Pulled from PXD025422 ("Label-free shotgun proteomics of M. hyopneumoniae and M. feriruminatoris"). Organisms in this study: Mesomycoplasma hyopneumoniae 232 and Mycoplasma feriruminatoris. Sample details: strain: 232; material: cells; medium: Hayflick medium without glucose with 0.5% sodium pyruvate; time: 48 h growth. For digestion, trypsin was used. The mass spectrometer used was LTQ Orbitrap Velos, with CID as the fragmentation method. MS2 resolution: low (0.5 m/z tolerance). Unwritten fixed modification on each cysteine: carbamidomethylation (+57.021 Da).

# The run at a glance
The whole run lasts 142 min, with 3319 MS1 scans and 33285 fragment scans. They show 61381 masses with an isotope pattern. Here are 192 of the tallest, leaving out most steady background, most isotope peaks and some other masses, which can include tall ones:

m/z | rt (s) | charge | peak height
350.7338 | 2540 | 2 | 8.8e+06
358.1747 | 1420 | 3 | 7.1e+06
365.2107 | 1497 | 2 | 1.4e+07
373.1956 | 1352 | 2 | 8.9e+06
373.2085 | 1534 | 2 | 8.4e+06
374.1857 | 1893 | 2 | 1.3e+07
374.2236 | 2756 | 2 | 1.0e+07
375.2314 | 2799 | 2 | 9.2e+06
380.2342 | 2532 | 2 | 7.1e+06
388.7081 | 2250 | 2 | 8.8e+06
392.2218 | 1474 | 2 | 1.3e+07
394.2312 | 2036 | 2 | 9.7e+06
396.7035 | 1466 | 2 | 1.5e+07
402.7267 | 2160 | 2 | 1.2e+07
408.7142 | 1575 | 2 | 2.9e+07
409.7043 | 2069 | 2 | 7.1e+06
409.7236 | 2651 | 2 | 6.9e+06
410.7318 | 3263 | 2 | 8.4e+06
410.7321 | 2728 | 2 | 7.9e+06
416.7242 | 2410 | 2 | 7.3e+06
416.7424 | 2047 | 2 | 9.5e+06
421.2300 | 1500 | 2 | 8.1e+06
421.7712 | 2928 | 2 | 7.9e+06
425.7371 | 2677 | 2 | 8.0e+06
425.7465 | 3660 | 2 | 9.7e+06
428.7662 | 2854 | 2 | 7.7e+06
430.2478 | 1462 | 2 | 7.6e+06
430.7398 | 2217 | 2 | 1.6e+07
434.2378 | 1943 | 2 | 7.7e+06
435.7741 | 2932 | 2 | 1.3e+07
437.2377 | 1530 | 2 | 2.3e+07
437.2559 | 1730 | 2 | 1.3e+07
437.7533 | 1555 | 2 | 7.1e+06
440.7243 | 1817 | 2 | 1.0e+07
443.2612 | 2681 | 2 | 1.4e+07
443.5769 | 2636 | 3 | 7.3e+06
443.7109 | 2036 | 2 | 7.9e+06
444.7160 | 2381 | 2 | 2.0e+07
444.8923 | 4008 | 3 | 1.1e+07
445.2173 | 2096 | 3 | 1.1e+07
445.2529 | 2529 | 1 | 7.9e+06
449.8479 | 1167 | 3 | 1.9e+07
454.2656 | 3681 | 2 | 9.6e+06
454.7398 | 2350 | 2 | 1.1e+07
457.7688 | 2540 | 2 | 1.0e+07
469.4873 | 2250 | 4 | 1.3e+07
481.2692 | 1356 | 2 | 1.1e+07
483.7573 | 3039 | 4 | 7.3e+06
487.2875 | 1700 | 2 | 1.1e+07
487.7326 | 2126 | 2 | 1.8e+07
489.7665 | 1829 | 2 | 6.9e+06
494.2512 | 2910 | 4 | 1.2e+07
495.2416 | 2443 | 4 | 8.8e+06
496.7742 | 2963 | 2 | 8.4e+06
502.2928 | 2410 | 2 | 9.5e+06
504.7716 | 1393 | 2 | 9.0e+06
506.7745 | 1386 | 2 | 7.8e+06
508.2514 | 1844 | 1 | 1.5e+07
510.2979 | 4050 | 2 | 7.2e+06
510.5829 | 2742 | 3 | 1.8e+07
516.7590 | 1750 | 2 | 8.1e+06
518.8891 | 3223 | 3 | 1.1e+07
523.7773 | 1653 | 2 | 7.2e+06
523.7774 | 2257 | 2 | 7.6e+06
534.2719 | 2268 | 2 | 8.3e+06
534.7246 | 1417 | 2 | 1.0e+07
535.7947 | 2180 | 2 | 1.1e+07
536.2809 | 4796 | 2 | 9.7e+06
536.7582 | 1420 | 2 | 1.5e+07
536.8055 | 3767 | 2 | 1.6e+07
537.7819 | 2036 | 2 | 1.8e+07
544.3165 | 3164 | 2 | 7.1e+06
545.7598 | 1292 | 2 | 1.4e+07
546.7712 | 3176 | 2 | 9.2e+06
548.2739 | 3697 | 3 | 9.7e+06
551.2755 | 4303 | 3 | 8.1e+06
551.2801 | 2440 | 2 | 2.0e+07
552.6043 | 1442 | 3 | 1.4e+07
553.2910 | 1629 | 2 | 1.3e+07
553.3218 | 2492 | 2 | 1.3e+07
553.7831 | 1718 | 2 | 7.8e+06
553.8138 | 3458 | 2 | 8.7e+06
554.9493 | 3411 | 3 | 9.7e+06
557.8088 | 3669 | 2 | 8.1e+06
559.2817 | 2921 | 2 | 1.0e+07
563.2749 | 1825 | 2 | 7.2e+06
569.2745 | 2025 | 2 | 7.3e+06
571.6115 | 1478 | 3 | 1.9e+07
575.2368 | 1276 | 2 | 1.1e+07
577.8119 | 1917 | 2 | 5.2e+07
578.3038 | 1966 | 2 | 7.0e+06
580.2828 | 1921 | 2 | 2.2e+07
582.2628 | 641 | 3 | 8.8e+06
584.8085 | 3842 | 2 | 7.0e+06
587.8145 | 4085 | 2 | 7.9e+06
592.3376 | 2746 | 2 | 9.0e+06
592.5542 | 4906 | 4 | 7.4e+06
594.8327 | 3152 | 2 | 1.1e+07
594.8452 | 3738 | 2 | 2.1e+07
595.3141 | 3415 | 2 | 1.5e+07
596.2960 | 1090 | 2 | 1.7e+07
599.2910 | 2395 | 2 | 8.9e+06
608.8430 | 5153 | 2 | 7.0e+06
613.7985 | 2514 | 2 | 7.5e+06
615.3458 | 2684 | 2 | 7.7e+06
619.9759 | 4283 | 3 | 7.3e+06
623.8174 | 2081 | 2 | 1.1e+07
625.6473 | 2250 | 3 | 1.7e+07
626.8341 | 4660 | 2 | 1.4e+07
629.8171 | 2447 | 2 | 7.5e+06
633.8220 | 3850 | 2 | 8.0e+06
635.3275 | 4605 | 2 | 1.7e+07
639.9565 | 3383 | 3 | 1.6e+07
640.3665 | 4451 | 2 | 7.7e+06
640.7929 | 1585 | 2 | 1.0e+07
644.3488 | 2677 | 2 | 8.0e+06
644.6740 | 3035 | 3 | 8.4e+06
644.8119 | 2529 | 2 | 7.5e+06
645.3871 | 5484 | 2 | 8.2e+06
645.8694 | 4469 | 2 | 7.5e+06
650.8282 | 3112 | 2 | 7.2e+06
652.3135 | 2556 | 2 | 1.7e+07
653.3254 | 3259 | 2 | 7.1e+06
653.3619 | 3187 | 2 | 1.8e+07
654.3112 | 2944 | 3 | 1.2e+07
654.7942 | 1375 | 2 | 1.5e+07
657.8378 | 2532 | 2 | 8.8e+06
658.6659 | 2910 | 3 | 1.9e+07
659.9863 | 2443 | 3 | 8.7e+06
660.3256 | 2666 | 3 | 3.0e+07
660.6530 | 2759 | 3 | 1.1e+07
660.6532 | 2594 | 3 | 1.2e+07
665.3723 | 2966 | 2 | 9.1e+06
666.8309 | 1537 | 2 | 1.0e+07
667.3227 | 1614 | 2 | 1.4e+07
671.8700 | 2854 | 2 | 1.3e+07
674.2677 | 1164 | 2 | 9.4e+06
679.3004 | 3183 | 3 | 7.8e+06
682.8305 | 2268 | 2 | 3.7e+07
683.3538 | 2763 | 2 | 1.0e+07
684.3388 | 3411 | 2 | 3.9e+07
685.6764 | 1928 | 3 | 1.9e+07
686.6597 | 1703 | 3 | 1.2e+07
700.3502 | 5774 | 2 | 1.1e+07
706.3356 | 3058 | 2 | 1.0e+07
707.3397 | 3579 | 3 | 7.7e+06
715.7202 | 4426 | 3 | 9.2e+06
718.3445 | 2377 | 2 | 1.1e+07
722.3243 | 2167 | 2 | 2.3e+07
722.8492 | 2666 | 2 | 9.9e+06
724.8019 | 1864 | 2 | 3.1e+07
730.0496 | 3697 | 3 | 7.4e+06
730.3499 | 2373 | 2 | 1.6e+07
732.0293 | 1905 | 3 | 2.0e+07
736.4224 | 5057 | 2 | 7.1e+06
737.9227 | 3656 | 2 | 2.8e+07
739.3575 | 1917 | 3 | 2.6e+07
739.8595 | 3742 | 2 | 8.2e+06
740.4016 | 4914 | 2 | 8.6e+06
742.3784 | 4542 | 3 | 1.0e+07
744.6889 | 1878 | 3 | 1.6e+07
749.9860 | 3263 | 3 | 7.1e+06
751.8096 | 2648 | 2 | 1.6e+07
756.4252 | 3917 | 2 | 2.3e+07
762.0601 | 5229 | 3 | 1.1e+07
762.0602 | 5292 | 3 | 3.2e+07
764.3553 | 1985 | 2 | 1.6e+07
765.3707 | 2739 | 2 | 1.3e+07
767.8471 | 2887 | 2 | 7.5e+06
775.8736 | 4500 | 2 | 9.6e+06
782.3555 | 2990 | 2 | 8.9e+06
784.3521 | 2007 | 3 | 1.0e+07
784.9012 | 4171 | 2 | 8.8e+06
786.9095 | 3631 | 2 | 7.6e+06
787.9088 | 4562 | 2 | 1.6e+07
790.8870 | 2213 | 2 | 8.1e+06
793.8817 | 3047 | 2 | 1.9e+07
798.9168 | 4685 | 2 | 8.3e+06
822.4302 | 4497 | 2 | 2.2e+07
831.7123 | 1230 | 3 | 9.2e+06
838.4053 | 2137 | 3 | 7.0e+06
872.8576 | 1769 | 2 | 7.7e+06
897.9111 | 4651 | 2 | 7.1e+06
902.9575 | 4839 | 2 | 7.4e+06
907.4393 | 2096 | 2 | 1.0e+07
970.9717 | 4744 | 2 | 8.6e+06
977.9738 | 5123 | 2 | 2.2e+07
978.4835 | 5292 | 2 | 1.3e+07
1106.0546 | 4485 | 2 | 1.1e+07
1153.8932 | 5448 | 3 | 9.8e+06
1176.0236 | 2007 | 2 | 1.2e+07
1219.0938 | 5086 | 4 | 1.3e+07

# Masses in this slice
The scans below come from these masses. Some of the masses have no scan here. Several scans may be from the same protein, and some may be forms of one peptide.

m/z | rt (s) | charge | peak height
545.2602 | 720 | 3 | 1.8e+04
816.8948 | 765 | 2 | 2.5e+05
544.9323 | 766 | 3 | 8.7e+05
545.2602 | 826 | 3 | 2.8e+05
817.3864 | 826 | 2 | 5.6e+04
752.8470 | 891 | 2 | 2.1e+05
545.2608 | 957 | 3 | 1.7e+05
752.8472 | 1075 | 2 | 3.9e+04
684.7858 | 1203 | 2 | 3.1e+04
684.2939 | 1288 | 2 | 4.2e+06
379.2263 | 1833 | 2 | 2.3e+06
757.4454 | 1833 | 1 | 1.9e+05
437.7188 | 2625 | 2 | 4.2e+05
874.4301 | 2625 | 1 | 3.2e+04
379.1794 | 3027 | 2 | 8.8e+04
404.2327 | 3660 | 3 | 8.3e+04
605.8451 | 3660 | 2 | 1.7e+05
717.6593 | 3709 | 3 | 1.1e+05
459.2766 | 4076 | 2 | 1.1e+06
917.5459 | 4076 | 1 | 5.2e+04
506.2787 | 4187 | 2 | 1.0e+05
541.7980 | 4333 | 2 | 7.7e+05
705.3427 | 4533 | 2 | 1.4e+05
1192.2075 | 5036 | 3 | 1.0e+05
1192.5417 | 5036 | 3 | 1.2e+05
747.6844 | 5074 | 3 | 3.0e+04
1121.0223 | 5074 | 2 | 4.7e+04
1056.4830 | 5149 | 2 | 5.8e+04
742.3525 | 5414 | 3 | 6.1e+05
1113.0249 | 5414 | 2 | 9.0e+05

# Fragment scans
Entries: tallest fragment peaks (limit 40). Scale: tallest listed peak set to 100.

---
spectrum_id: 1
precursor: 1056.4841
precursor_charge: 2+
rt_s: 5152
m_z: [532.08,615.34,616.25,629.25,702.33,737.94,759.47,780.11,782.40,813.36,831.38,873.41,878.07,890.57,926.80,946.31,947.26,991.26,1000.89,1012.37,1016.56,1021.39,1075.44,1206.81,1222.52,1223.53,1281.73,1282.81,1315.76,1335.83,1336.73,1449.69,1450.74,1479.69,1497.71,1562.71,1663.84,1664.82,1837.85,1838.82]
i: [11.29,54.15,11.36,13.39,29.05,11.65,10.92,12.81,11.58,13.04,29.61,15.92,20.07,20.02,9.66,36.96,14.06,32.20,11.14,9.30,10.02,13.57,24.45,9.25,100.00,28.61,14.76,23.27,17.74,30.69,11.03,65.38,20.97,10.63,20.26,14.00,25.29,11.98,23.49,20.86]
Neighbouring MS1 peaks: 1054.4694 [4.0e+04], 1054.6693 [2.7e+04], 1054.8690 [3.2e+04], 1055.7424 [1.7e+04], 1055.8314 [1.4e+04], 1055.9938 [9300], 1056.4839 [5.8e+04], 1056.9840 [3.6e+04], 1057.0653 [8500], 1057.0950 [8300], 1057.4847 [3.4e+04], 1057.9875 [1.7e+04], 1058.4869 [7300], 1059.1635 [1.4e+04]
Leading candidate: MPGYTINLFEDESPQDQK
P(correct): 0.99
Source protein: Large ribosomal subunit protein uL23 (rplW, Q601L3, Mesomycoplasma hyopneumoniae)
What each peak is: 615.34 [y5]; 616.25 [y5 iso1]; 702.33 [y6]; 759.47 [b7-H2O]; 813.36 [y7-H2O]; 831.38 [y7]; 873.41 [b8-NH3]; 890.57 [b8]; 946.31 [y8]; 947.26 [y8 iso1]; 991.26 [y17^2]; 1075.44 [y9]; 1222.52 [y10]; 1223.53 [y10 iso1]; 1281.73 [b11]; 1335.83 [y11]; 1336.73 [y11 iso1]; 1449.69 [y12]; 1450.74 [y12 iso1]; 1479.69 [b13-H2O]; 1497.71 [b13]; 1562.71 [y13]; 1663.84 [y14]; 1664.82 [y14 iso1]; 1837.85 [b16]; 1838.82 [b16 iso1]

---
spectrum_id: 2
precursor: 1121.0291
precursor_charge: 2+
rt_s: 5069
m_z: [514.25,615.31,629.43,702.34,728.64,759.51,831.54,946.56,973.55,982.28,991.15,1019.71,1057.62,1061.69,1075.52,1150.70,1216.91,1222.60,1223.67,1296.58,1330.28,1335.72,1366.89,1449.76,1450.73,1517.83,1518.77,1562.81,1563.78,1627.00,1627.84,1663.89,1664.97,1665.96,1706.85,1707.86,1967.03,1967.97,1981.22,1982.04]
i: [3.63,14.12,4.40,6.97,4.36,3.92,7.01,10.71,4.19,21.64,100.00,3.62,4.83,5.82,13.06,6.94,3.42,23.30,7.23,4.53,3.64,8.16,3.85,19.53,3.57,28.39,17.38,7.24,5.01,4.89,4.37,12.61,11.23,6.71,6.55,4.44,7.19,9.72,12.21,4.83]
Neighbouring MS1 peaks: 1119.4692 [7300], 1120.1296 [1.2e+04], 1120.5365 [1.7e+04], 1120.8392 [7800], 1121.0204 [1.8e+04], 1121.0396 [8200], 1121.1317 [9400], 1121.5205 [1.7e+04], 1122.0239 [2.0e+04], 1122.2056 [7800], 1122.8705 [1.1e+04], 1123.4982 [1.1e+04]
Compared with scan 1, this peptide measures about 129.09 Da heavier. Recurring here: scan 1's y8, y9, y10, y11, y12, y13, y14 and y17^2. Shifted by that mass: scan 1's b8 to 1019.71 (b9 here), b13 to 1627.00 (b14 here), b16 to 1967.03 (b17 here).
Leading candidate: LM(ox)PGYTINLFEDESPQDQK
P(correct): 0.90
Source protein: Large ribosomal subunit protein uL23 (rplW, Q601L3, Mesomycoplasma hyopneumoniae)
What each peak is: 615.31 [y5]; 702.34 [y6]; 831.54 [y7]; 946.56 [y8]; 982.28 [y17-H2O^2]; 991.15 [y17^2]; 1019.71 [b9]; 1057.62 [y9-H2O]; 1075.52 [y9]; 1222.60 [y10]; 1223.67 [y10 iso1]; 1335.72 [y11]; 1449.76 [y12]; 1450.73 [y12 iso1]; 1562.81 [y13]; 1563.78 [y13 iso1]; 1627.00 [b14]; 1627.84 [b14 iso1]; 1663.89 [y14]; 1664.97 [y14 iso1]; 1706.85 [b15-NH3]; 1707.86 [b15-NH3 iso1]; 1967.03 [b17]; 1967.97 [b17 iso1]; 1981.22 [y17]; 1982.04 [y17 iso1]

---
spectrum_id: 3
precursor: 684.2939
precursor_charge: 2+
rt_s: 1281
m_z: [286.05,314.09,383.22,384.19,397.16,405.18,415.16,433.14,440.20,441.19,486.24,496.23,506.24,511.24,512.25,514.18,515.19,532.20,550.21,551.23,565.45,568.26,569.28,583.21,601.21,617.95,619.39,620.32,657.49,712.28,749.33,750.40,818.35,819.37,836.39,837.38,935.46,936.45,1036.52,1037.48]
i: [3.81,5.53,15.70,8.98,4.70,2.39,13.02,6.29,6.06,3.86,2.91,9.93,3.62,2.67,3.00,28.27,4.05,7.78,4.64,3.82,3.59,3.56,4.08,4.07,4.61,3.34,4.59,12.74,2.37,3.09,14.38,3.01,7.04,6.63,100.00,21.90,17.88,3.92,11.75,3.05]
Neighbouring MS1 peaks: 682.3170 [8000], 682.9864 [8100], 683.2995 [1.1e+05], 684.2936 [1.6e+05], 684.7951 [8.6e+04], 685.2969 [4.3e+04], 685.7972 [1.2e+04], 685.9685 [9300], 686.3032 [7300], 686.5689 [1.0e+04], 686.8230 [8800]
Leading candidate: DSETVSENTEEK
P(correct): 0.99
Source protein: Large ribosomal subunit protein uL23 (rplW, Q601L3, Mesomycoplasma hyopneumoniae)
What each peak is: 314.09 [b3-H2O]; 415.16 [b4-H2O]; 433.14 [b4]; 506.24 [y4]; 514.18 [b5-H2O]; 532.20 [b5]; 601.21 [b6-H2O]; 619.39 [b6]; 620.32 [y5]; 749.33 [y6]; 750.40 [y6 iso1]; 818.35 [y7-H2O]; 836.39 [y7]; 837.38 [y7 iso1]; 935.46 [y8]; 936.45 [y8 iso1]; 1036.52 [y9]; 1037.48 [y9 iso1]

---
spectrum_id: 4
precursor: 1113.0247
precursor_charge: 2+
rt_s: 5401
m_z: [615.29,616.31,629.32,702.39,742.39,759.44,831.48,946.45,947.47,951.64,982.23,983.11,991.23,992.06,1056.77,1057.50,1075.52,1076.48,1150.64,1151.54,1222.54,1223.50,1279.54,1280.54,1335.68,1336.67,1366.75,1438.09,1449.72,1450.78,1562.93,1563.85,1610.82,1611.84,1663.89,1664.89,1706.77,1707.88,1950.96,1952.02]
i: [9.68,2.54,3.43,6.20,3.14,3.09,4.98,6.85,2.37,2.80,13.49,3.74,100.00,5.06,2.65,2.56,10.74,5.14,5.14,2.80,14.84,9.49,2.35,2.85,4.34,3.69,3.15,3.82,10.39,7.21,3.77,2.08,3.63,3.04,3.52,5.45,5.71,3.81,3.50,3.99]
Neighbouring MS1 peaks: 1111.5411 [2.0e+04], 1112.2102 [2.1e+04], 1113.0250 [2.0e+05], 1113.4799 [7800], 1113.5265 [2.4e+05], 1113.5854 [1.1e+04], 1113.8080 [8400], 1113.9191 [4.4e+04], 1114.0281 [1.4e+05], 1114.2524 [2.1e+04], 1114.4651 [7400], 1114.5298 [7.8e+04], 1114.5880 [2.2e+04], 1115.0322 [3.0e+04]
Compared with scan 2, the neutral mass is about 16.01 Da lighter. The peaks in common include that scan's y8, y9, y10, y11, y12, y13, y14 and y17^2. Shifted by that mass: that scan's b14 to 1610.82, b17 to 1950.96.
Leading candidate: LMPGYTINLFEDESPQDQK
P(correct): 0.99
Source protein: Large ribosomal subunit protein uL23 (rplW, Q601L3, Mesomycoplasma hyopneumoniae)
What each peak is: 615.29 [y5]; 616.31 [y5 iso1]; 702.39 [y6]; 759.44 [b7-NH3]; 831.48 [y7]; 946.45 [y8]; 947.47 [y8 iso1]; 982.23 [y17-H2O^2]; 991.23 [y17^2]; 1056.77 [y18^2]; 1057.50 [y9-H2O]; 1075.52 [y9]; 1076.48 [y9 iso1]; 1150.64 [b10]; 1151.54 [b10 iso1]; 1222.54 [y10]; 1223.50 [y10 iso1]; 1335.68 [y11]; 1336.67 [y11 iso1]; 1366.75 [a12]; 1449.72 [y12]; 1450.78 [y12 iso1]; 1562.93 [y13]; 1563.85 [y13 iso1]; 1610.82 [b14]; 1611.84 [b14 iso1]; 1663.89 [y14]; 1707.88 [b15]; 1950.96 [b17]; 1952.02 [b17 iso1]

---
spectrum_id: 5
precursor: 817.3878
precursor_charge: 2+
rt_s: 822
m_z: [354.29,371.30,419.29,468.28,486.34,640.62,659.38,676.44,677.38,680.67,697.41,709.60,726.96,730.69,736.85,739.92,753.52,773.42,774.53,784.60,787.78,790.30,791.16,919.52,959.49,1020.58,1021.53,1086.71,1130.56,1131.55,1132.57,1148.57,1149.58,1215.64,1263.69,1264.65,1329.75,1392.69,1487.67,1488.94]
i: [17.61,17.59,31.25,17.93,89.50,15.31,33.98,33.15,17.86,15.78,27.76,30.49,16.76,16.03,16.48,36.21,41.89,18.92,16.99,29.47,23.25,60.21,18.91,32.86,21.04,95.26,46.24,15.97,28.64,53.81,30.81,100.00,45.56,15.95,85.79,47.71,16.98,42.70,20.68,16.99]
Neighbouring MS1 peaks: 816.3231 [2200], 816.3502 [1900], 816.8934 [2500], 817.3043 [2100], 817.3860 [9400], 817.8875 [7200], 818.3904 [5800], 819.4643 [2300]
Leading candidate: KIEN(deam)QTENQENSAK
P(correct): 0.90
Source protein: Large ribosomal subunit protein uL23 (rplW, Q601L3, Mesomycoplasma hyopneumoniae)
What each peak is: 354.29 [b3-NH3]; 371.30 [b3]; 419.29 [y4]; 468.28 [b4-H2O]; 486.34 [b4]; 659.38 [y6-NH3]; 676.44 [y6]; 677.38 [y6 iso1]; 697.41 [b6-H2O]; 753.52 [y13^2]; 773.42 [y7-NH3]; 790.30 [y7]; 791.16 [y7 iso1]; 919.52 [y8]; 1020.58 [y9]; 1021.53 [y9 iso1]; 1086.71 [b9]; 1130.56 [y10-H2O]; 1131.55 [y10-NH3]; 1132.57 [y10-NH3 iso1]; 1148.57 [y10]; 1149.58 [y10 iso1]; 1215.64 [b10]; 1263.69 [y11]; 1264.65 [y11 iso1]; 1329.75 [b11]; 1392.69 [y12]; 1487.67 [b13]

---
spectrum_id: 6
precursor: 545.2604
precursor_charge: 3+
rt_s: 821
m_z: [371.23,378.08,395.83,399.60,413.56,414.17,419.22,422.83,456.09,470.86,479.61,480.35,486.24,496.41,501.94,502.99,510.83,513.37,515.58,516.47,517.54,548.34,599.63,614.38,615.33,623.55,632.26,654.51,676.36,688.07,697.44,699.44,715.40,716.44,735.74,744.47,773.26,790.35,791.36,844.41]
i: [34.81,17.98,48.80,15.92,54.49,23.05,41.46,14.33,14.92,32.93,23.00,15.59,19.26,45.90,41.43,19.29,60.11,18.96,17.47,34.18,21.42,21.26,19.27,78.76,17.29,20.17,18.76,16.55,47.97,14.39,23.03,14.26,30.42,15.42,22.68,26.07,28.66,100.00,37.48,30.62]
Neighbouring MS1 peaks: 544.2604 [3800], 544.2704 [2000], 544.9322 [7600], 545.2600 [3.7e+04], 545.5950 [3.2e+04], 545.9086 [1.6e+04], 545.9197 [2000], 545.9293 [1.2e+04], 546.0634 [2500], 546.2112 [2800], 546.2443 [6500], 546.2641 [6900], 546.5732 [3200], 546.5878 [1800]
Same neutral mass as scan 5, at another charge and at about the same time. Recurring here: that scan's b3, b4, y4, y6 and y7.
Leading candidate: KIEN(deam)QTENQENSAK
P(correct): 0.85
Next best: KIENQ(deam)TENQENSAK (0.15)
The doubt is over which residue is modified.
Source protein: Large ribosomal subunit protein uL23 (rplW, Q601L3, Mesomycoplasma hyopneumoniae)
What each peak is, assuming the first: 371.23 [b3]; 395.83 [y7^2]; 419.22 [y4]; 422.83 [b7^2]; 486.24 [b4]; 510.83 [y9^2]; 548.34 [y5]; 614.38 [b5]; 615.33 [b5 iso1]; 632.26 [y11^2]; 676.36 [y6]; 715.40 [b6]; 716.44 [b6 iso1]; 744.47 [b13^2 or y13-H2O^2]; 790.35 [y7]; 791.36 [y7 iso1]; 844.41 [b7]

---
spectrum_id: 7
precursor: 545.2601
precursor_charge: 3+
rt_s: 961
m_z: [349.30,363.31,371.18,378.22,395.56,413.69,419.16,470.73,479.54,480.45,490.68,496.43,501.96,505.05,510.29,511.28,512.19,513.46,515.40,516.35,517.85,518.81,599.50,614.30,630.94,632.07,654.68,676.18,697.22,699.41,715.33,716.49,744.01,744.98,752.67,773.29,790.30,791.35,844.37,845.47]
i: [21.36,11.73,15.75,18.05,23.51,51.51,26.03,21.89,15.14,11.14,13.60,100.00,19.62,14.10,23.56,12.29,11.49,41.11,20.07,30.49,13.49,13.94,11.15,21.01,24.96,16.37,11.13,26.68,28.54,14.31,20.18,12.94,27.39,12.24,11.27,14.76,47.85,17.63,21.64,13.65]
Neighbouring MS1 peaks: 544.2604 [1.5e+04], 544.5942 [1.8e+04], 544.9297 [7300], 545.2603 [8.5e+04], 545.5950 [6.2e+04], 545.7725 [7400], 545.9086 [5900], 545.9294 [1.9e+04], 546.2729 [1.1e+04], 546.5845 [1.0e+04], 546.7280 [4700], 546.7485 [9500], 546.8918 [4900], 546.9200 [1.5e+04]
Same precursor as scan 6, but 2 min later. Recurring here: that scan's b3, b5, b6, b7, y4, y6, y7 and y7^2.
Leading candidate: KIEN(deam)QTENQENSAK
P(correct): 0.65
Next best: KIENQ(deam)TENQENSAK (0.30)
The doubt is over which residue is modified.
Source protein: Large ribosomal subunit protein uL23 (rplW, Q601L3, Mesomycoplasma hyopneumoniae)
What each peak is, assuming the first: 371.18 [b3]; 395.56 [y7^2]; 413.69 [b7-H2O^2]; 419.16 [y4]; 614.30 [b5]; 676.18 [y6]; 697.22 [y12^2 or b6-H2O]; 715.33 [b6]; 790.30 [y7]; 791.35 [y7 iso1]; 844.37 [b7]; 845.47 [b7 iso1]

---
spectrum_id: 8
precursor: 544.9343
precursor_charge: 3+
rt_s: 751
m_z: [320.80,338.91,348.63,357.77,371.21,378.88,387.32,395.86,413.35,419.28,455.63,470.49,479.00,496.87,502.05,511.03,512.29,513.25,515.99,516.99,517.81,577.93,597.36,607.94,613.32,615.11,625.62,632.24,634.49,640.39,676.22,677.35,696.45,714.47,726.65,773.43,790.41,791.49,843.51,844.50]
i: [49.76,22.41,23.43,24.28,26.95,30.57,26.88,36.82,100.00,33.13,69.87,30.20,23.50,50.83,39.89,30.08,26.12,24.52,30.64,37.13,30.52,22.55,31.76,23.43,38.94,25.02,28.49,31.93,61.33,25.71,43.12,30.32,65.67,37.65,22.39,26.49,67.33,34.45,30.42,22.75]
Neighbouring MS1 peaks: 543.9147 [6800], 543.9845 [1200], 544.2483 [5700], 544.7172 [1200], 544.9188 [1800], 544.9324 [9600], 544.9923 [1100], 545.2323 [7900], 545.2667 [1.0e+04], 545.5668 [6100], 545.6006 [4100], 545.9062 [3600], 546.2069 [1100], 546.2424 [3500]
Against scan 6, this peptide measures about 0.98 Da lighter. The peaks in common include scan 6's b3, y4, y6, y7, y7^2, y9^2 and y11^2.
Leading candidate: KIENQTENQENSAK
P(correct): 0.98
Source protein: Large ribosomal subunit protein uL23 (rplW, Q601L3, Mesomycoplasma hyopneumoniae)
What each peak is: 338.91 [y6^2]; 357.77 [b6^2]; 371.21 [b3]; 395.86 [y7^2]; 419.28 [y4]; 511.03 [y9^2]; 607.94 [b10^2]; 613.32 [b5]; 632.24 [y11^2]; 676.22 [y6]; 696.45 [y12^2 or b6-H2O]; 714.47 [b6]; 790.41 [y7]; 791.49 [y7 iso1]; 843.51 [b7]

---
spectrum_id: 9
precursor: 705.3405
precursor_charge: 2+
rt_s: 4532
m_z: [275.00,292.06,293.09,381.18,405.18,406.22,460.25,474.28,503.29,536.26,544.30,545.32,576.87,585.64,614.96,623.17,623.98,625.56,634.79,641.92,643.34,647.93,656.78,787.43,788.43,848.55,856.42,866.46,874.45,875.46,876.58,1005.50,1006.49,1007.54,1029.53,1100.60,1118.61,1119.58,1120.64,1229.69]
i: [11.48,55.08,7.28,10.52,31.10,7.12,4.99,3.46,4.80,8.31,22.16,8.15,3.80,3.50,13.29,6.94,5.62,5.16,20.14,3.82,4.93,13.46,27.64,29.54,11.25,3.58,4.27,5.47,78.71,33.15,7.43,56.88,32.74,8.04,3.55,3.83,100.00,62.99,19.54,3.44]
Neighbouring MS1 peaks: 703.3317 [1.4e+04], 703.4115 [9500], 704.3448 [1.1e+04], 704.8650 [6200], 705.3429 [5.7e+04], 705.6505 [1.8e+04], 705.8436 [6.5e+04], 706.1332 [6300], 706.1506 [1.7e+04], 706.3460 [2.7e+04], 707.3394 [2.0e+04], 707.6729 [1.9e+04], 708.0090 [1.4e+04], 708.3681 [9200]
Leading candidate: YQLMSSGVYSFK
P(correct): 0.99
Source protein: Large ribosomal subunit protein uL23 (rplW, Q601L3, Mesomycoplasma hyopneumoniae)
What each peak is: 275.00 [b2-NH3]; 292.06 [b2]; 381.18 [y3]; 405.18 [b3]; 406.22 [b3 iso1]; 503.29 [y9^2]; 536.26 [b4]; 544.30 [y4]; 545.32 [y4 iso1]; 614.96 [y11-H2O^2]; 623.17 [b5]; 643.34 [y5]; 787.43 [y7]; 788.43 [y7 iso1]; 848.55 [b8-H2O]; 856.42 [y8-H2O]; 866.46 [b8]; 874.45 [y8]; 875.46 [y8 iso1]; 1005.50 [y9]; 1006.49 [y9 iso1]; 1029.53 [b9]; 1100.60 [y10-H2O]; 1118.61 [y10]; 1119.58 [y10 iso1]; 1229.69 [y11-NH3]

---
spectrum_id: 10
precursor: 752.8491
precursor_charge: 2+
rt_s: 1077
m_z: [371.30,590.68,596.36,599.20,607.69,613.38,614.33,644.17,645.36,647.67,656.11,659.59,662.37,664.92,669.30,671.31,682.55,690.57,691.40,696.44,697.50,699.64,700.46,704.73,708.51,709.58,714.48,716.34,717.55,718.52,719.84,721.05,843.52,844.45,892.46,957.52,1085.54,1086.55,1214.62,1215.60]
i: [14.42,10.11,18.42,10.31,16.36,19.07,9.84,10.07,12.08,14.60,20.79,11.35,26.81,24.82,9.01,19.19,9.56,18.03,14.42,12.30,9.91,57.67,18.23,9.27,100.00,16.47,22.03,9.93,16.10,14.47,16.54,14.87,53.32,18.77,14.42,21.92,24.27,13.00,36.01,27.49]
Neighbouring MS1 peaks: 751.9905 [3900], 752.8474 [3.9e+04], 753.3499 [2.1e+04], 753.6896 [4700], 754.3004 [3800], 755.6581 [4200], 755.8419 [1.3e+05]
Compared with scan 8, the neutral mass is about 128.10 Da lighter. Recurring here: that scan's b3, b5, b6 and b7. Shifted by that mass: scan 8's y7 to 662.37 (y6 here).
Leading candidate: KIENQTENQENSA
P(correct): 0.99
Source protein: Large ribosomal subunit protein uL23 (rplW, Q601L3, Mesomycoplasma hyopneumoniae)
What each peak is: 371.30 [b3]; 596.36 [b5-NH3]; 613.38 [b5]; 614.33 [b5 iso1]; 645.36 [y6-NH3]; 662.37 [y6]; 664.92 [b11^2]; 696.44 [b6-H2O]; 708.51 [b12^2]; 714.48 [b6]; 843.52 [b7]; 844.45 [b7 iso1]; 892.46 [y8]; 957.52 [b8]; 1085.54 [b9]; 1086.55 [b9 iso1]; 1214.62 [b10]; 1215.60 [b10 iso1]

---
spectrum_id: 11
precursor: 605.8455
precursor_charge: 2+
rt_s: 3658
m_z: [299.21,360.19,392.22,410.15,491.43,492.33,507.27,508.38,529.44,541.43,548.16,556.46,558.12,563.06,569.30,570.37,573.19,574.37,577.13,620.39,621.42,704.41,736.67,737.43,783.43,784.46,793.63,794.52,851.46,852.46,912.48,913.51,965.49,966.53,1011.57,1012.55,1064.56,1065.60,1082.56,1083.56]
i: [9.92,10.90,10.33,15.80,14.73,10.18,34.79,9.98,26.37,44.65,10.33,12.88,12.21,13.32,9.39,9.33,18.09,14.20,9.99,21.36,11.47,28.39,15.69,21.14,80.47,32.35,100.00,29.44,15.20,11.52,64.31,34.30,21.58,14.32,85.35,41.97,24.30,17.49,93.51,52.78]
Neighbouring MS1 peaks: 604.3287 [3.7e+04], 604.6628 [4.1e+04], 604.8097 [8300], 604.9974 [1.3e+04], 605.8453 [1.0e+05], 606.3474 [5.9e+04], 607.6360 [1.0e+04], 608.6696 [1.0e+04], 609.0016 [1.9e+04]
Leading candidate: KAVEYIFNVK
P(correct): 0.99
Source protein: Large ribosomal subunit protein uL23 (rplW, Q601L3, Mesomycoplasma hyopneumoniae)
What each peak is: 299.21 [b3]; 360.19 [y3]; 392.22 [y6^2]; 410.15 [b4-H2O]; 507.27 [y4]; 508.38 [y4 iso1]; 573.19 [b5-H2O]; 620.39 [y5]; 621.42 [y5 iso1]; 704.41 [b6]; 783.43 [y6]; 784.46 [y6 iso1]; 851.46 [b7]; 912.48 [y7]; 913.51 [y7 iso1]; 965.49 [b8]; 966.53 [b8 iso1]; 1011.57 [y8]; 1012.55 [y8 iso1]; 1064.56 [b9]; 1082.56 [y9]; 1083.56 [y9 iso1]

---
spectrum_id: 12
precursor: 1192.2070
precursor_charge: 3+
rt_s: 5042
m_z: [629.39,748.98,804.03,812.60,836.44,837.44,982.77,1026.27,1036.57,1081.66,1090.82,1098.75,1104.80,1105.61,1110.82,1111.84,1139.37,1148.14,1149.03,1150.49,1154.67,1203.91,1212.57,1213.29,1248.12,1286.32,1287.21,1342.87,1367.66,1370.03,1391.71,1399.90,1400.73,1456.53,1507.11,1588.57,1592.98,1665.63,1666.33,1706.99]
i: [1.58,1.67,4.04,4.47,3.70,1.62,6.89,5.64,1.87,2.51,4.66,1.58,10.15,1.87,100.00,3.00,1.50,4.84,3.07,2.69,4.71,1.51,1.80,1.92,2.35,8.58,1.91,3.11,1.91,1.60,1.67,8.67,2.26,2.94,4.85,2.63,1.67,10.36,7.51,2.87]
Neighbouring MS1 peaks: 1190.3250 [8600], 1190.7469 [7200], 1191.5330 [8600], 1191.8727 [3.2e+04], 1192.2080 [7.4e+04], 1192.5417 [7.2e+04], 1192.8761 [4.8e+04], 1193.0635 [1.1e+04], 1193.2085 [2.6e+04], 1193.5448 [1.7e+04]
Leading candidate: LMPGYTINLFEDESPQ(deam)DQKDSETVSENTEEK
P(correct): 0.35
Next best: LMPGYTINLFEDESPQDQ(deam)KDSETVSENTEEK (0.30); LMPGYTIN(deam)LFEDESPQDQKDSETVSENTEEK (0.20); LMPGYTINLFEDESPQDQKDSETVSENTEEK at M+1 (0.05)
Source protein: Large ribosomal subunit protein uL23 (rplW, Q601L3, Mesomycoplasma hyopneumoniae)
What each peak is, assuming the first: 812.60 [y14^2]; 836.44 [y7]; 837.44 [y7 iso1]; 982.77 [y17^2]; 1026.27 [y18^2]; 1090.82 [y19^2]; 1104.80 [b19^2]; 1110.82 [y29^3]; 1150.49 [b10]; 1154.67 [y30^3]; 1286.32 [y22^2]; 1399.90 [y24^2]; 1456.53 [y25^2]; 1507.11 [y26^2]; 1588.57 [y27^2]; 1665.63 [y29^2]

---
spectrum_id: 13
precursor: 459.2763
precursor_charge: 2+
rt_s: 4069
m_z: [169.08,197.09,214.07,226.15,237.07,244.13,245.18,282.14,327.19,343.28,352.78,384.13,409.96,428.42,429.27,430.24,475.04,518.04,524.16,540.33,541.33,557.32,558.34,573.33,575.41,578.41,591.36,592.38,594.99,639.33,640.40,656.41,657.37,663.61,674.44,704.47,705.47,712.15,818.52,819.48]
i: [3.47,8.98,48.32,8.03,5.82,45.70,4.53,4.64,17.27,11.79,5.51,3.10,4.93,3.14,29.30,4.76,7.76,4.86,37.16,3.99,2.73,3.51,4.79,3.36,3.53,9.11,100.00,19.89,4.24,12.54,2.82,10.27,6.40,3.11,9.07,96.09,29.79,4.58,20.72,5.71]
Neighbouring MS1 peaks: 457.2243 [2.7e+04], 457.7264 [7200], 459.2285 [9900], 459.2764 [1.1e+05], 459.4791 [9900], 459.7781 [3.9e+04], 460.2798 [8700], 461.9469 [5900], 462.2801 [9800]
Leading candidate: VNIFTVPK
P(correct): 0.99
Source protein: Large ribosomal subunit protein uL23 (rplW, Q601L3, Mesomycoplasma hyopneumoniae)
What each peak is: 197.09 [b2-NH3]; 214.07 [b2]; 226.15 [y2-H2O]; 244.13 [y2]; 327.19 [b3]; 343.28 [y3]; 352.78 [y6^2]; 409.96 [y7^2]; 557.32 [b5-H2O]; 558.34 [b5-NH3]; 573.33 [y5-H2O]; 575.41 [b5]; 591.36 [y5]; 592.38 [y5 iso1]; 656.41 [b6-H2O]; 674.44 [b6]; 704.47 [y6]; 705.47 [y6 iso1]; 818.52 [y7]; 819.48 [y7 iso1]

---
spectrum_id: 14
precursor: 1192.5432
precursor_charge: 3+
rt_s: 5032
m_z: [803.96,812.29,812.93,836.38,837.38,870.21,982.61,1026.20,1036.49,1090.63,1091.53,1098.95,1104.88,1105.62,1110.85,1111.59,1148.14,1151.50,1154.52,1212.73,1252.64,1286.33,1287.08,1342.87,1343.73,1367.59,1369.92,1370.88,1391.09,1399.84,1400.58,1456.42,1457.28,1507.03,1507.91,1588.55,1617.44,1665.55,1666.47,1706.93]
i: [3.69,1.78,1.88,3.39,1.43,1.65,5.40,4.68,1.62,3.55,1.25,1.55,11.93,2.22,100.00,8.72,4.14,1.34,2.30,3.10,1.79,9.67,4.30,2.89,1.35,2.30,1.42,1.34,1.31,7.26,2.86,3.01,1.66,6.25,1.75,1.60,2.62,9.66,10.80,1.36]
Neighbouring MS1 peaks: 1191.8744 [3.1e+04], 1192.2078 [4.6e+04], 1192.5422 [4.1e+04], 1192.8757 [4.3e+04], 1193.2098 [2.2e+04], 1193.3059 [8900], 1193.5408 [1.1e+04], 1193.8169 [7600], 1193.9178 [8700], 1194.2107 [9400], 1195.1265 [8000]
Leading candidate: LMPGYTIN(deam)LFEDESPQDQKDSETVSENTEEK at M+1
P(correct): 0.50
Next best: LMPGYTINLFEDESPQDQKDSETVSENTEEK at M+2 (0.30); none of these (0.20)
Either deamidation, or the instrument picked a heavier isotope.
Source protein: Large ribosomal subunit protein uL23 (rplW, Q601L3, Mesomycoplasma hyopneumoniae)
What each peak is, assuming the first: 836.38 [y7]; 837.38 [y7 iso1]; 982.61 [y17^2]; 1026.20 [y18^2]; 1090.63 [y19^2]; 1104.88 [b19^2]; 1110.85 [y29^3]; 1148.14 [y20^2]; 1212.73 [y21^2]; 1286.33 [y22^2]; 1342.87 [y23^2]; 1367.59 [y12]; 1400.58 [y24^2]; 1617.44 [y28^2]; 1665.55 [y29^2]

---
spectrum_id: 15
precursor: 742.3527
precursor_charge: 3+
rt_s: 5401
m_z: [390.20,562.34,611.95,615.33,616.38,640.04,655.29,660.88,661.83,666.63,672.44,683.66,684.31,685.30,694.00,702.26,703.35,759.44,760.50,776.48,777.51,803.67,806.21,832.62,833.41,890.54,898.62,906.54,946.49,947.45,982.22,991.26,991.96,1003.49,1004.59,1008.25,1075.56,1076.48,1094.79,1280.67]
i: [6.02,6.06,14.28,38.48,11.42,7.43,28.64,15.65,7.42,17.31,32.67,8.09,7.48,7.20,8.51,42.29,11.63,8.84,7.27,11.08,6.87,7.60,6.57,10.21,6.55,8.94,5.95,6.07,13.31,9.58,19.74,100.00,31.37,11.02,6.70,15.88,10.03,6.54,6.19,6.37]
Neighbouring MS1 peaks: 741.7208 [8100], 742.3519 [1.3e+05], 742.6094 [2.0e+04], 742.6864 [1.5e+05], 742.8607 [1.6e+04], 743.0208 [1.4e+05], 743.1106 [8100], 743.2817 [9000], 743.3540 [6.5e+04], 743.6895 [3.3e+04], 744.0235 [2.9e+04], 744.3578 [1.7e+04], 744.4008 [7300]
The same neutral mass as scan 4, in a different charge state and at about the same time. Shared peaks include that scan's y5, y6, y8, y9 and y17^2.
Leading candidate: LMPGYTINLFEDESPQDQK
P(correct): 0.99
Source protein: Large ribosomal subunit protein uL23 (rplW, Q601L3, Mesomycoplasma hyopneumoniae)
What each peak is: 390.20 [y3]; 562.34 [b5]; 611.95 [y10^2]; 615.33 [y5]; 616.38 [y5 iso1]; 684.31 [y6-H2O]; 702.26 [y6]; 703.35 [y6 iso1]; 759.44 [b7-NH3]; 776.48 [b7]; 777.51 [b7 iso1]; 806.21 [b14^2]; 832.62 [y14^2]; 890.54 [b8]; 946.49 [y8]; 947.45 [y8 iso1]; 982.22 [y17-H2O^2]; 991.26 [y17^2]; 1003.49 [b9]; 1004.59 [b9 iso1]; 1075.56 [y9]; 1076.48 [y9 iso1]

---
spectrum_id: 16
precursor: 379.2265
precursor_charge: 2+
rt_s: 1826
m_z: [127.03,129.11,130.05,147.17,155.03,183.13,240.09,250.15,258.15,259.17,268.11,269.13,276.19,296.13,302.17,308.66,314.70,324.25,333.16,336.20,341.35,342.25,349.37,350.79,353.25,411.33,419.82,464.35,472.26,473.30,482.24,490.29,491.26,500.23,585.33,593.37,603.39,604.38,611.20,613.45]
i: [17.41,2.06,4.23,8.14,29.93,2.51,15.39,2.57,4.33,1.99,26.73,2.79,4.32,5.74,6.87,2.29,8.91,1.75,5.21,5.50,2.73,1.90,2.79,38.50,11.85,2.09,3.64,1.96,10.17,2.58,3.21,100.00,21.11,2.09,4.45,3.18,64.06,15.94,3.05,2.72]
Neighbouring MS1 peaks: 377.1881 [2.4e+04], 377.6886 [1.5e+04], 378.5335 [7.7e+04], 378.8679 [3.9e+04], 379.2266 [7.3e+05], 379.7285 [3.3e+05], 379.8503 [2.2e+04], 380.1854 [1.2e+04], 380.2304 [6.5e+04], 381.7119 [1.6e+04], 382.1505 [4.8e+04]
Leading candidate: GPILTEK
P(correct): 0.98
Source protein: Large ribosomal subunit protein uL23 (rplW, Q601L3, Mesomycoplasma hyopneumoniae)
What each peak is: 127.03 [a2]; 129.11 [y1-H2O]; 130.05 [y1-NH3]; 147.17 [y1]; 155.03 [b2]; 240.09 [a3]; 250.15 [b3-H2O]; 258.15 [y2-H2O]; 268.11 [b3]; 276.19 [y2]; 302.17 [y5^2]; 350.79 [y6^2]; 353.25 [a4]; 464.35 [b5-H2O]; 472.26 [y4-H2O]; 482.24 [b5]; 490.29 [y4]; 491.26 [y4 iso1]; 585.33 [y5-H2O]; 593.37 [b6-H2O]; 603.39 [y5]; 604.38 [y5 iso1]; 611.20 [b6]

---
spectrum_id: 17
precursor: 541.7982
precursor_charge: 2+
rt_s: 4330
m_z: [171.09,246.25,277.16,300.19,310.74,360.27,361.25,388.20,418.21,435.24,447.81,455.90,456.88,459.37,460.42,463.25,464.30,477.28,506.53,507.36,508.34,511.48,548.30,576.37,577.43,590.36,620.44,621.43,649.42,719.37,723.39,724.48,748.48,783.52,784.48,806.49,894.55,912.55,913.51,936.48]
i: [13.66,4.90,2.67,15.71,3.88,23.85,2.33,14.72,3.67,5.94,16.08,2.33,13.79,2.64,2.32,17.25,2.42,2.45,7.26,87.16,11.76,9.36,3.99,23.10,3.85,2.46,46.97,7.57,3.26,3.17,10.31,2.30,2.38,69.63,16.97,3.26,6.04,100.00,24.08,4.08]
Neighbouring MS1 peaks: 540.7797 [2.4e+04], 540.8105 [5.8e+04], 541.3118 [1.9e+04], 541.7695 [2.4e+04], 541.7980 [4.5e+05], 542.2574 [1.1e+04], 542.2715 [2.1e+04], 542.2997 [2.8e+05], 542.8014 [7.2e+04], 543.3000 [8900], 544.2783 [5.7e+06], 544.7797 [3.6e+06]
Relative to scan 11, the neutral mass is about 128.09 Da lighter. The peaks in common include scan 11's y3, y4, y5, y6 and y7. Shifted by that mass: that scan's b3 to 171.09 (b2 here), b6 to 576.37 (b5 here), b7 to 723.39 (b6 here), b9 to 936.48 (b8 here).
Leading candidate: AVEYIFNVK
P(correct): 0.99
Source protein: Large ribosomal subunit protein uL23 (rplW, Q601L3, Mesomycoplasma hyopneumoniae)
What each peak is: 171.09 [b2]; 246.25 [y2]; 300.19 [b3]; 310.74 [y5^2]; 360.27 [y3]; 361.25 [y3 iso1]; 435.24 [a4]; 447.81 [y7-H2O^2]; 456.88 [y7^2]; 463.25 [b4]; 464.30 [b4 iso1]; 506.53 [y8^2]; 507.36 [y4]; 508.34 [y4 iso1]; 548.30 [a5]; 576.37 [b5]; 577.43 [b5 iso1]; 620.44 [y5]; 621.43 [y5 iso1]; 723.39 [b6]; 724.48 [b6 iso1]; 783.52 [y6]; 784.48 [y6 iso1]; 894.55 [y7-H2O]; 912.55 [y7]; 913.51 [y7 iso1]; 936.48 [b8]

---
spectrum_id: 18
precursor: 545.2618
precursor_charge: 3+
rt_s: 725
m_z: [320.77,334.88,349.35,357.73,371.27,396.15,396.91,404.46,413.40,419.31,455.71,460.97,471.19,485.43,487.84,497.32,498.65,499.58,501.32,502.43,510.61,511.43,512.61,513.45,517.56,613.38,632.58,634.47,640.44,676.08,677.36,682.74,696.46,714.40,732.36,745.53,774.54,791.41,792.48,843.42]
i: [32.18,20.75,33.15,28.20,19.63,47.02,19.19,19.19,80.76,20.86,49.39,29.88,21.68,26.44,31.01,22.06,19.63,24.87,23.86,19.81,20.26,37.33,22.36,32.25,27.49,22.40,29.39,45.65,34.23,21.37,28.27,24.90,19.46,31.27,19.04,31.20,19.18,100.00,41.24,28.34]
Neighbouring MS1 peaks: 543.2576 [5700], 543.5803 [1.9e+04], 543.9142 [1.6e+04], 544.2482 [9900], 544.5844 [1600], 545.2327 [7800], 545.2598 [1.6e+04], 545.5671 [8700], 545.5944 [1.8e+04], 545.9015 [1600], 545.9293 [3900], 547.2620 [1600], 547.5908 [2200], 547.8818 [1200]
Leading candidate: KIENQTEN(deam)QENSAK
P(correct): 0.45
Next best: KIENQTENQ(deam)ENSAK (0.35); KIENQTENQEN(deam)SAK (0.20)
The doubt is over which residue is modified.
Source protein: Large ribosomal subunit protein uL23 (rplW, Q601L3, Mesomycoplasma hyopneumoniae)
What each peak is, assuming the first: 357.73 [b6^2]; 371.27 [b3]; 396.15 [y7^2]; 413.40 [b7-H2O^2]; 419.31 [y4]; 460.97 [y8^2]; 485.43 [b4]; 511.43 [y9^2]; 613.38 [b5]; 632.58 [y11^2]; 714.40 [b6]; 791.41 [y7]; 792.48 [y7 iso1]; 843.42 [b7]

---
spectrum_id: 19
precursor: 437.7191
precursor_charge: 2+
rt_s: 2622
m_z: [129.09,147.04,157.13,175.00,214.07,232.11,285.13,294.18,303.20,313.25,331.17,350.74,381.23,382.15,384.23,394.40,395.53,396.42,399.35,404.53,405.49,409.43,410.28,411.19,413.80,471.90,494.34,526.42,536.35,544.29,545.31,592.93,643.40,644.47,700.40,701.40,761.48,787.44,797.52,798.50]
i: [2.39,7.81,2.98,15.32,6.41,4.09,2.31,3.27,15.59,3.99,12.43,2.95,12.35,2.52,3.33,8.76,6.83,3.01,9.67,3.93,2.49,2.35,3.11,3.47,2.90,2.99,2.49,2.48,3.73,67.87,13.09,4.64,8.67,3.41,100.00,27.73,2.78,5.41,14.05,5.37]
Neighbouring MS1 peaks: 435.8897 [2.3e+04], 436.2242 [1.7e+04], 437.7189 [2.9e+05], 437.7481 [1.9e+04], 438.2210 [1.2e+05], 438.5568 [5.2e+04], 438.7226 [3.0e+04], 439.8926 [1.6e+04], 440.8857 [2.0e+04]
Relative to scan 9, this peptide measures about 535.24 Da lighter. Shared peaks include that scan's y3, y4, y5 and y7. Shifted by that mass: that scan's b8 to 331.17 (b4 here), b9 to 494.34 (b5 here).
Leading candidate: SSGVYSFK
P(correct): 0.99
Source protein: Large ribosomal subunit protein uL23 (rplW, Q601L3, Mesomycoplasma hyopneumoniae)
What each peak is: 129.09 [y1-H2O]; 157.13 [b2-H2O]; 175.00 [b2]; 214.07 [b3-H2O]; 232.11 [b3]; 294.18 [y2]; 303.20 [a4]; 331.17 [b4]; 350.74 [y6^2]; 381.23 [y3]; 382.15 [y3 iso1]; 394.40 [y7^2]; 494.34 [b5]; 544.29 [y4]; 545.31 [y4 iso1]; 643.40 [y5]; 644.47 [y5 iso1]; 700.40 [y6]; 701.40 [y6 iso1]; 787.44 [y7]

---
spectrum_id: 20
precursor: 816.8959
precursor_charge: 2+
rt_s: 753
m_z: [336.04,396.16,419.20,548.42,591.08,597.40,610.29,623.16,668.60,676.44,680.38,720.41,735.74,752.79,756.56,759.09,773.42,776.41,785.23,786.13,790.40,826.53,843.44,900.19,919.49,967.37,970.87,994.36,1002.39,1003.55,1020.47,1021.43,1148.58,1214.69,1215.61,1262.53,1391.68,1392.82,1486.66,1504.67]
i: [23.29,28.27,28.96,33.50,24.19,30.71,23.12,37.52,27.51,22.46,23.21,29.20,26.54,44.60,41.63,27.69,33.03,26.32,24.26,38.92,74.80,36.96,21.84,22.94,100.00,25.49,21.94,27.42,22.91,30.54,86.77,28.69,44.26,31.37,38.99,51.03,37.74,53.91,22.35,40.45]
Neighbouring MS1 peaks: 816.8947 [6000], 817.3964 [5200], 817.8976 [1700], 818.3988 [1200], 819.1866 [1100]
Same neutral mass as scan 8, in a different charge state and at about the same time. The peaks in common include scan 8's b7, y4, y6, y7 and y7^2.
Leading candidate: KIENQTENQENSAK
P(correct): 0.99
Source protein: Large ribosomal subunit protein uL23 (rplW, Q601L3, Mesomycoplasma hyopneumoniae)
What each peak is: 396.16 [y7^2]; 419.20 [y4]; 548.42 [y5]; 676.44 [y6]; 752.79 [y13^2]; 773.42 [y7-NH3]; 790.40 [y7]; 843.44 [b7]; 919.49 [y8]; 1020.47 [y9]; 1021.43 [y9 iso1]; 1148.58 [y10]; 1214.69 [b10]; 1262.53 [y11]; 1391.68 [y12]; 1486.66 [b13]; 1504.67 [y13]

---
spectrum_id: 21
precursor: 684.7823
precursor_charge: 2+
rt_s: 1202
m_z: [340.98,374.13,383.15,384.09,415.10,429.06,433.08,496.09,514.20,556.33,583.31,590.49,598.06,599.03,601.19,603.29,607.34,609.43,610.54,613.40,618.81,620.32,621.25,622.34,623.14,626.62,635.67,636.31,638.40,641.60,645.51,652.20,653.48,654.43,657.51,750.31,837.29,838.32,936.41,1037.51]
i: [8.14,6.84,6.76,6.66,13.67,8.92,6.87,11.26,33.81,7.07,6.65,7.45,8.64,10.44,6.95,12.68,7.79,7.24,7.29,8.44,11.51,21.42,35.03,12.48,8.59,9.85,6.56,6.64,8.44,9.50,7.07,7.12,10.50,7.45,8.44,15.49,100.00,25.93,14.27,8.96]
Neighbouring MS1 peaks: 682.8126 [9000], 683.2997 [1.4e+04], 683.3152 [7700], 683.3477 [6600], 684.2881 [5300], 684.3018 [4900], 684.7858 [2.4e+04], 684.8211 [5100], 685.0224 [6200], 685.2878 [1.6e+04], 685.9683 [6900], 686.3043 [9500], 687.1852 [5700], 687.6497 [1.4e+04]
Leading candidate: DSETVSEN(deam)TEEK
P(correct): 0.85
Next best: none of these (0.15)
Source protein: Large ribosomal subunit protein uL23 (rplW, Q601L3, Mesomycoplasma hyopneumoniae)
What each peak is: 415.10 [b4-H2O]; 433.08 [b4]; 514.20 [b5-H2O]; 601.19 [b6-H2O]; 603.29 [y5-H2O]; 621.25 [y5]; 622.34 [y5 iso1]; 750.31 [y6]; 837.29 [y7]; 838.32 [y7 iso1]; 936.41 [y8]; 1037.51 [y9]

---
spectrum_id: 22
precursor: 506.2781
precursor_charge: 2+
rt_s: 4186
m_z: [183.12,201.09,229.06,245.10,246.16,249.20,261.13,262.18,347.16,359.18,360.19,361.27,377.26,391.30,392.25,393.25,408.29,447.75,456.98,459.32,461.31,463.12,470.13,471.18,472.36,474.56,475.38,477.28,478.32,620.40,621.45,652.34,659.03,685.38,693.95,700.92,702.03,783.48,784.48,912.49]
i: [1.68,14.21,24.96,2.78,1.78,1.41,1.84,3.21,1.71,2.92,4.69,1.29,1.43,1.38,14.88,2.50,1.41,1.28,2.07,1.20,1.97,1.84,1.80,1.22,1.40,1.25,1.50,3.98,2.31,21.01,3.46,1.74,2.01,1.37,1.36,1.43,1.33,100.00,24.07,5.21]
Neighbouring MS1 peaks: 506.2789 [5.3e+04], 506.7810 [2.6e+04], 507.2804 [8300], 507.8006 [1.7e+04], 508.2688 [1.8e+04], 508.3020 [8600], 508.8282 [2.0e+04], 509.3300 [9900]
Against scan 17, this peptide measures about 71.04 Da lighter. Shared peaks include scan 17's y3, y5, y6, y7 and y7^2. Shifted by that mass: scan 17's b3 to 229.06 (b2 here).
Leading candidate: VEYIFNVK
P(correct): 0.99
Source protein: Large ribosomal subunit protein uL23 (rplW, Q601L3, Mesomycoplasma hyopneumoniae)
What each peak is: 201.09 [a2]; 229.06 [b2]; 360.19 [y3]; 361.27 [y3 iso1]; 392.25 [b3 or y6^2]; 456.98 [y7^2]; 477.28 [a4]; 620.40 [y5]; 621.45 [y5 iso1]; 783.48 [y6]; 784.48 [y6 iso1]; 912.49 [y7]

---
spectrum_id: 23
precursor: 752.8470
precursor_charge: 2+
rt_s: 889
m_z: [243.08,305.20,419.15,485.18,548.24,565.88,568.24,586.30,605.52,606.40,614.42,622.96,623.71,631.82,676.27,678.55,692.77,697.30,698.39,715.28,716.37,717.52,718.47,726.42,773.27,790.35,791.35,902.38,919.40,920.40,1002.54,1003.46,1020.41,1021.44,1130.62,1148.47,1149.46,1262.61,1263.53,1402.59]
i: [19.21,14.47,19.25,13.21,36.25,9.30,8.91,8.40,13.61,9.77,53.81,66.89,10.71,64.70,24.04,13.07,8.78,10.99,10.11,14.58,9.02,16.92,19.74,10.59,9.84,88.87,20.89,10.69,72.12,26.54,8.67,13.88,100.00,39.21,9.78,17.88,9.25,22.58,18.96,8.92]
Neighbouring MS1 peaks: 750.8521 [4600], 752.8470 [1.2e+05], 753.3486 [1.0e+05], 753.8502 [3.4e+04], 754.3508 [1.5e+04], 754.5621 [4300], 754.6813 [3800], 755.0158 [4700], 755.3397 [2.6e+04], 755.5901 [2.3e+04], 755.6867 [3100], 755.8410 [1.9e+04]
Compared with scan 20, this peptide measures about 128.10 Da lighter. Recurring here: that scan's y4, y5, y6, y7, y8, y9, y10 and y11. Shifted by that mass: that scan's b7 to 715.28 (b6 here).
Leading candidate: IENQTENQENSAK
P(correct): 0.99
Source protein: Large ribosomal subunit protein uL23 (rplW, Q601L3, Mesomycoplasma hyopneumoniae)
What each peak is: 243.08 [b2]; 305.20 [y3]; 419.15 [y4]; 485.18 [b4]; 548.24 [y5]; 565.88 [y10-H2O^2]; 568.24 [b5-H2O]; 586.30 [b5]; 622.96 [y11-H2O^2]; 631.82 [y11^2]; 676.27 [y6]; 697.30 [b6-H2O]; 715.28 [b6]; 773.27 [y7-NH3]; 790.35 [y7]; 791.35 [y7 iso1]; 902.38 [y8-NH3]; 919.40 [y8]; 920.40 [y8 iso1]; 1003.46 [y9-NH3]; 1020.41 [y9]; 1021.44 [y9 iso1]; 1148.47 [y10]; 1149.46 [y10 iso1]; 1262.61 [y11]; 1263.53 [y11 iso1]

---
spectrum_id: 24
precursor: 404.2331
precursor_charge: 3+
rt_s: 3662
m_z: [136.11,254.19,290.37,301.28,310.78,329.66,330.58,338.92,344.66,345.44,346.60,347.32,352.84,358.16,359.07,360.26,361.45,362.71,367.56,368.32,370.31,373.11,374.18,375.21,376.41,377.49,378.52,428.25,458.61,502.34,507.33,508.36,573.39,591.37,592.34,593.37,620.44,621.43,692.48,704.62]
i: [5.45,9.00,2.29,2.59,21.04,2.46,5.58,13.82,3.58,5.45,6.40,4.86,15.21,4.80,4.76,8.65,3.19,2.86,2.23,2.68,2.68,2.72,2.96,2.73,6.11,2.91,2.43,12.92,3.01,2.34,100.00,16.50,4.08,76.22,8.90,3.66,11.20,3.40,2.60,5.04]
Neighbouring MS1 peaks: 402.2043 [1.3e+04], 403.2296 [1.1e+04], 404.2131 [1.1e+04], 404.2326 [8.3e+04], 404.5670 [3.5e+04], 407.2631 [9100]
Same neutral mass as scan 11, at another charge and at about the same time. Recurring here: that scan's y3, y4 and y5.
Leading candidate: KAVEYIFNVK
P(correct): 0.90
Source protein: Large ribosomal subunit protein uL23 (rplW, Q601L3, Mesomycoplasma hyopneumoniae)
What each peak is: 136.11 [Imm-Y]; 254.19 [y4^2]; 310.78 [y5^2]; 352.84 [b6^2]; 360.26 [y3]; 428.25 [b4]; 507.33 [y4]; 508.36 [y4 iso1]; 573.39 [b5-H2O]; 591.37 [b5]; 592.34 [b5 iso1]; 620.44 [y5]; 621.43 [y5 iso1]

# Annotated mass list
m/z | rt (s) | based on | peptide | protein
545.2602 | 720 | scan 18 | KIENQTEN(deam)QENSAK (site uncertain) | rplW
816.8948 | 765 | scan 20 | KIENQTENQENSAK | rplW
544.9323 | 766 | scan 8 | KIENQTENQENSAK | rplW
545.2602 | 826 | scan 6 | KIEN(deam)QTENQENSAK (site uncertain) | rplW
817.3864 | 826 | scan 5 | KIEN(deam)QTENQENSAK | rplW
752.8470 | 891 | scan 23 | IENQTENQENSAK | rplW
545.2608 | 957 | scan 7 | KIEN(deam)QTENQENSAK (site uncertain) | rplW
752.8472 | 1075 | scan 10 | KIENQTENQENSA | rplW
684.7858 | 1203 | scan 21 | DSETVSEN(deam)TEEK | rplW
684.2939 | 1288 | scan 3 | DSETVSENTEEK | rplW
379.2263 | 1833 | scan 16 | GPILTEK | rplW
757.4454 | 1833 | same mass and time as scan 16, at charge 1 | GPILTEK | rplW
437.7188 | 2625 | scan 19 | SSGVYSFK | rplW
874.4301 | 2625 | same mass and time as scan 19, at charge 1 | SSGVYSFK | rplW
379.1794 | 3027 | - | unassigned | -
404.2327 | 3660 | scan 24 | KAVEYIFNVK | rplW
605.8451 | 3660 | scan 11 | KAVEYIFNVK | rplW
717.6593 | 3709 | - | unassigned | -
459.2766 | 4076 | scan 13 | VNIFTVPK | rplW
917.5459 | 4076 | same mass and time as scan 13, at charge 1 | VNIFTVPK | rplW
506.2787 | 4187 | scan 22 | VEYIFNVK | rplW
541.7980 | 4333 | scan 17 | AVEYIFNVK | rplW
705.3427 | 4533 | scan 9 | YQLMSSGVYSFK | rplW
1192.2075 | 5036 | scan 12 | LMPGYTINLFEDESPQ(deam)DQKDSETVSENTEEK (modification uncertain) | rplW
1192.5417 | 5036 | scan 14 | LMPGYTIN(deam)LFEDESPQDQKDSETVSENTEEK at M+1 (uncertain) | rplW
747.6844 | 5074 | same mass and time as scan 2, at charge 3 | LM(ox)PGYTINLFEDESPQDQK | rplW
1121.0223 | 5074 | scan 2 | LM(ox)PGYTINLFEDESPQDQK | rplW
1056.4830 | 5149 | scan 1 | MPGYTINLFEDESPQDQK | rplW
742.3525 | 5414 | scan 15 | LMPGYTINLFEDESPQDQK | rplW
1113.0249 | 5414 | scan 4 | LMPGYTINLFEDESPQDQK | rplW

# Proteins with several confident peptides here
- Scans 1, 2, 3, 4, 5, 6, 7, 8, 9, 10, 11, 12, 13, 14, 15, 16, 17, 18, 19, 20, 21, 22, 23 and 24: 14 peptides of Large ribosomal subunit protein uL23 (rplW, Q601L3, Mesomycoplasma hyopneumoniae). These scans cover residues 9-15, 17-28, 40-49, 53-60, 82-112 and 154-167 of its 167 residues.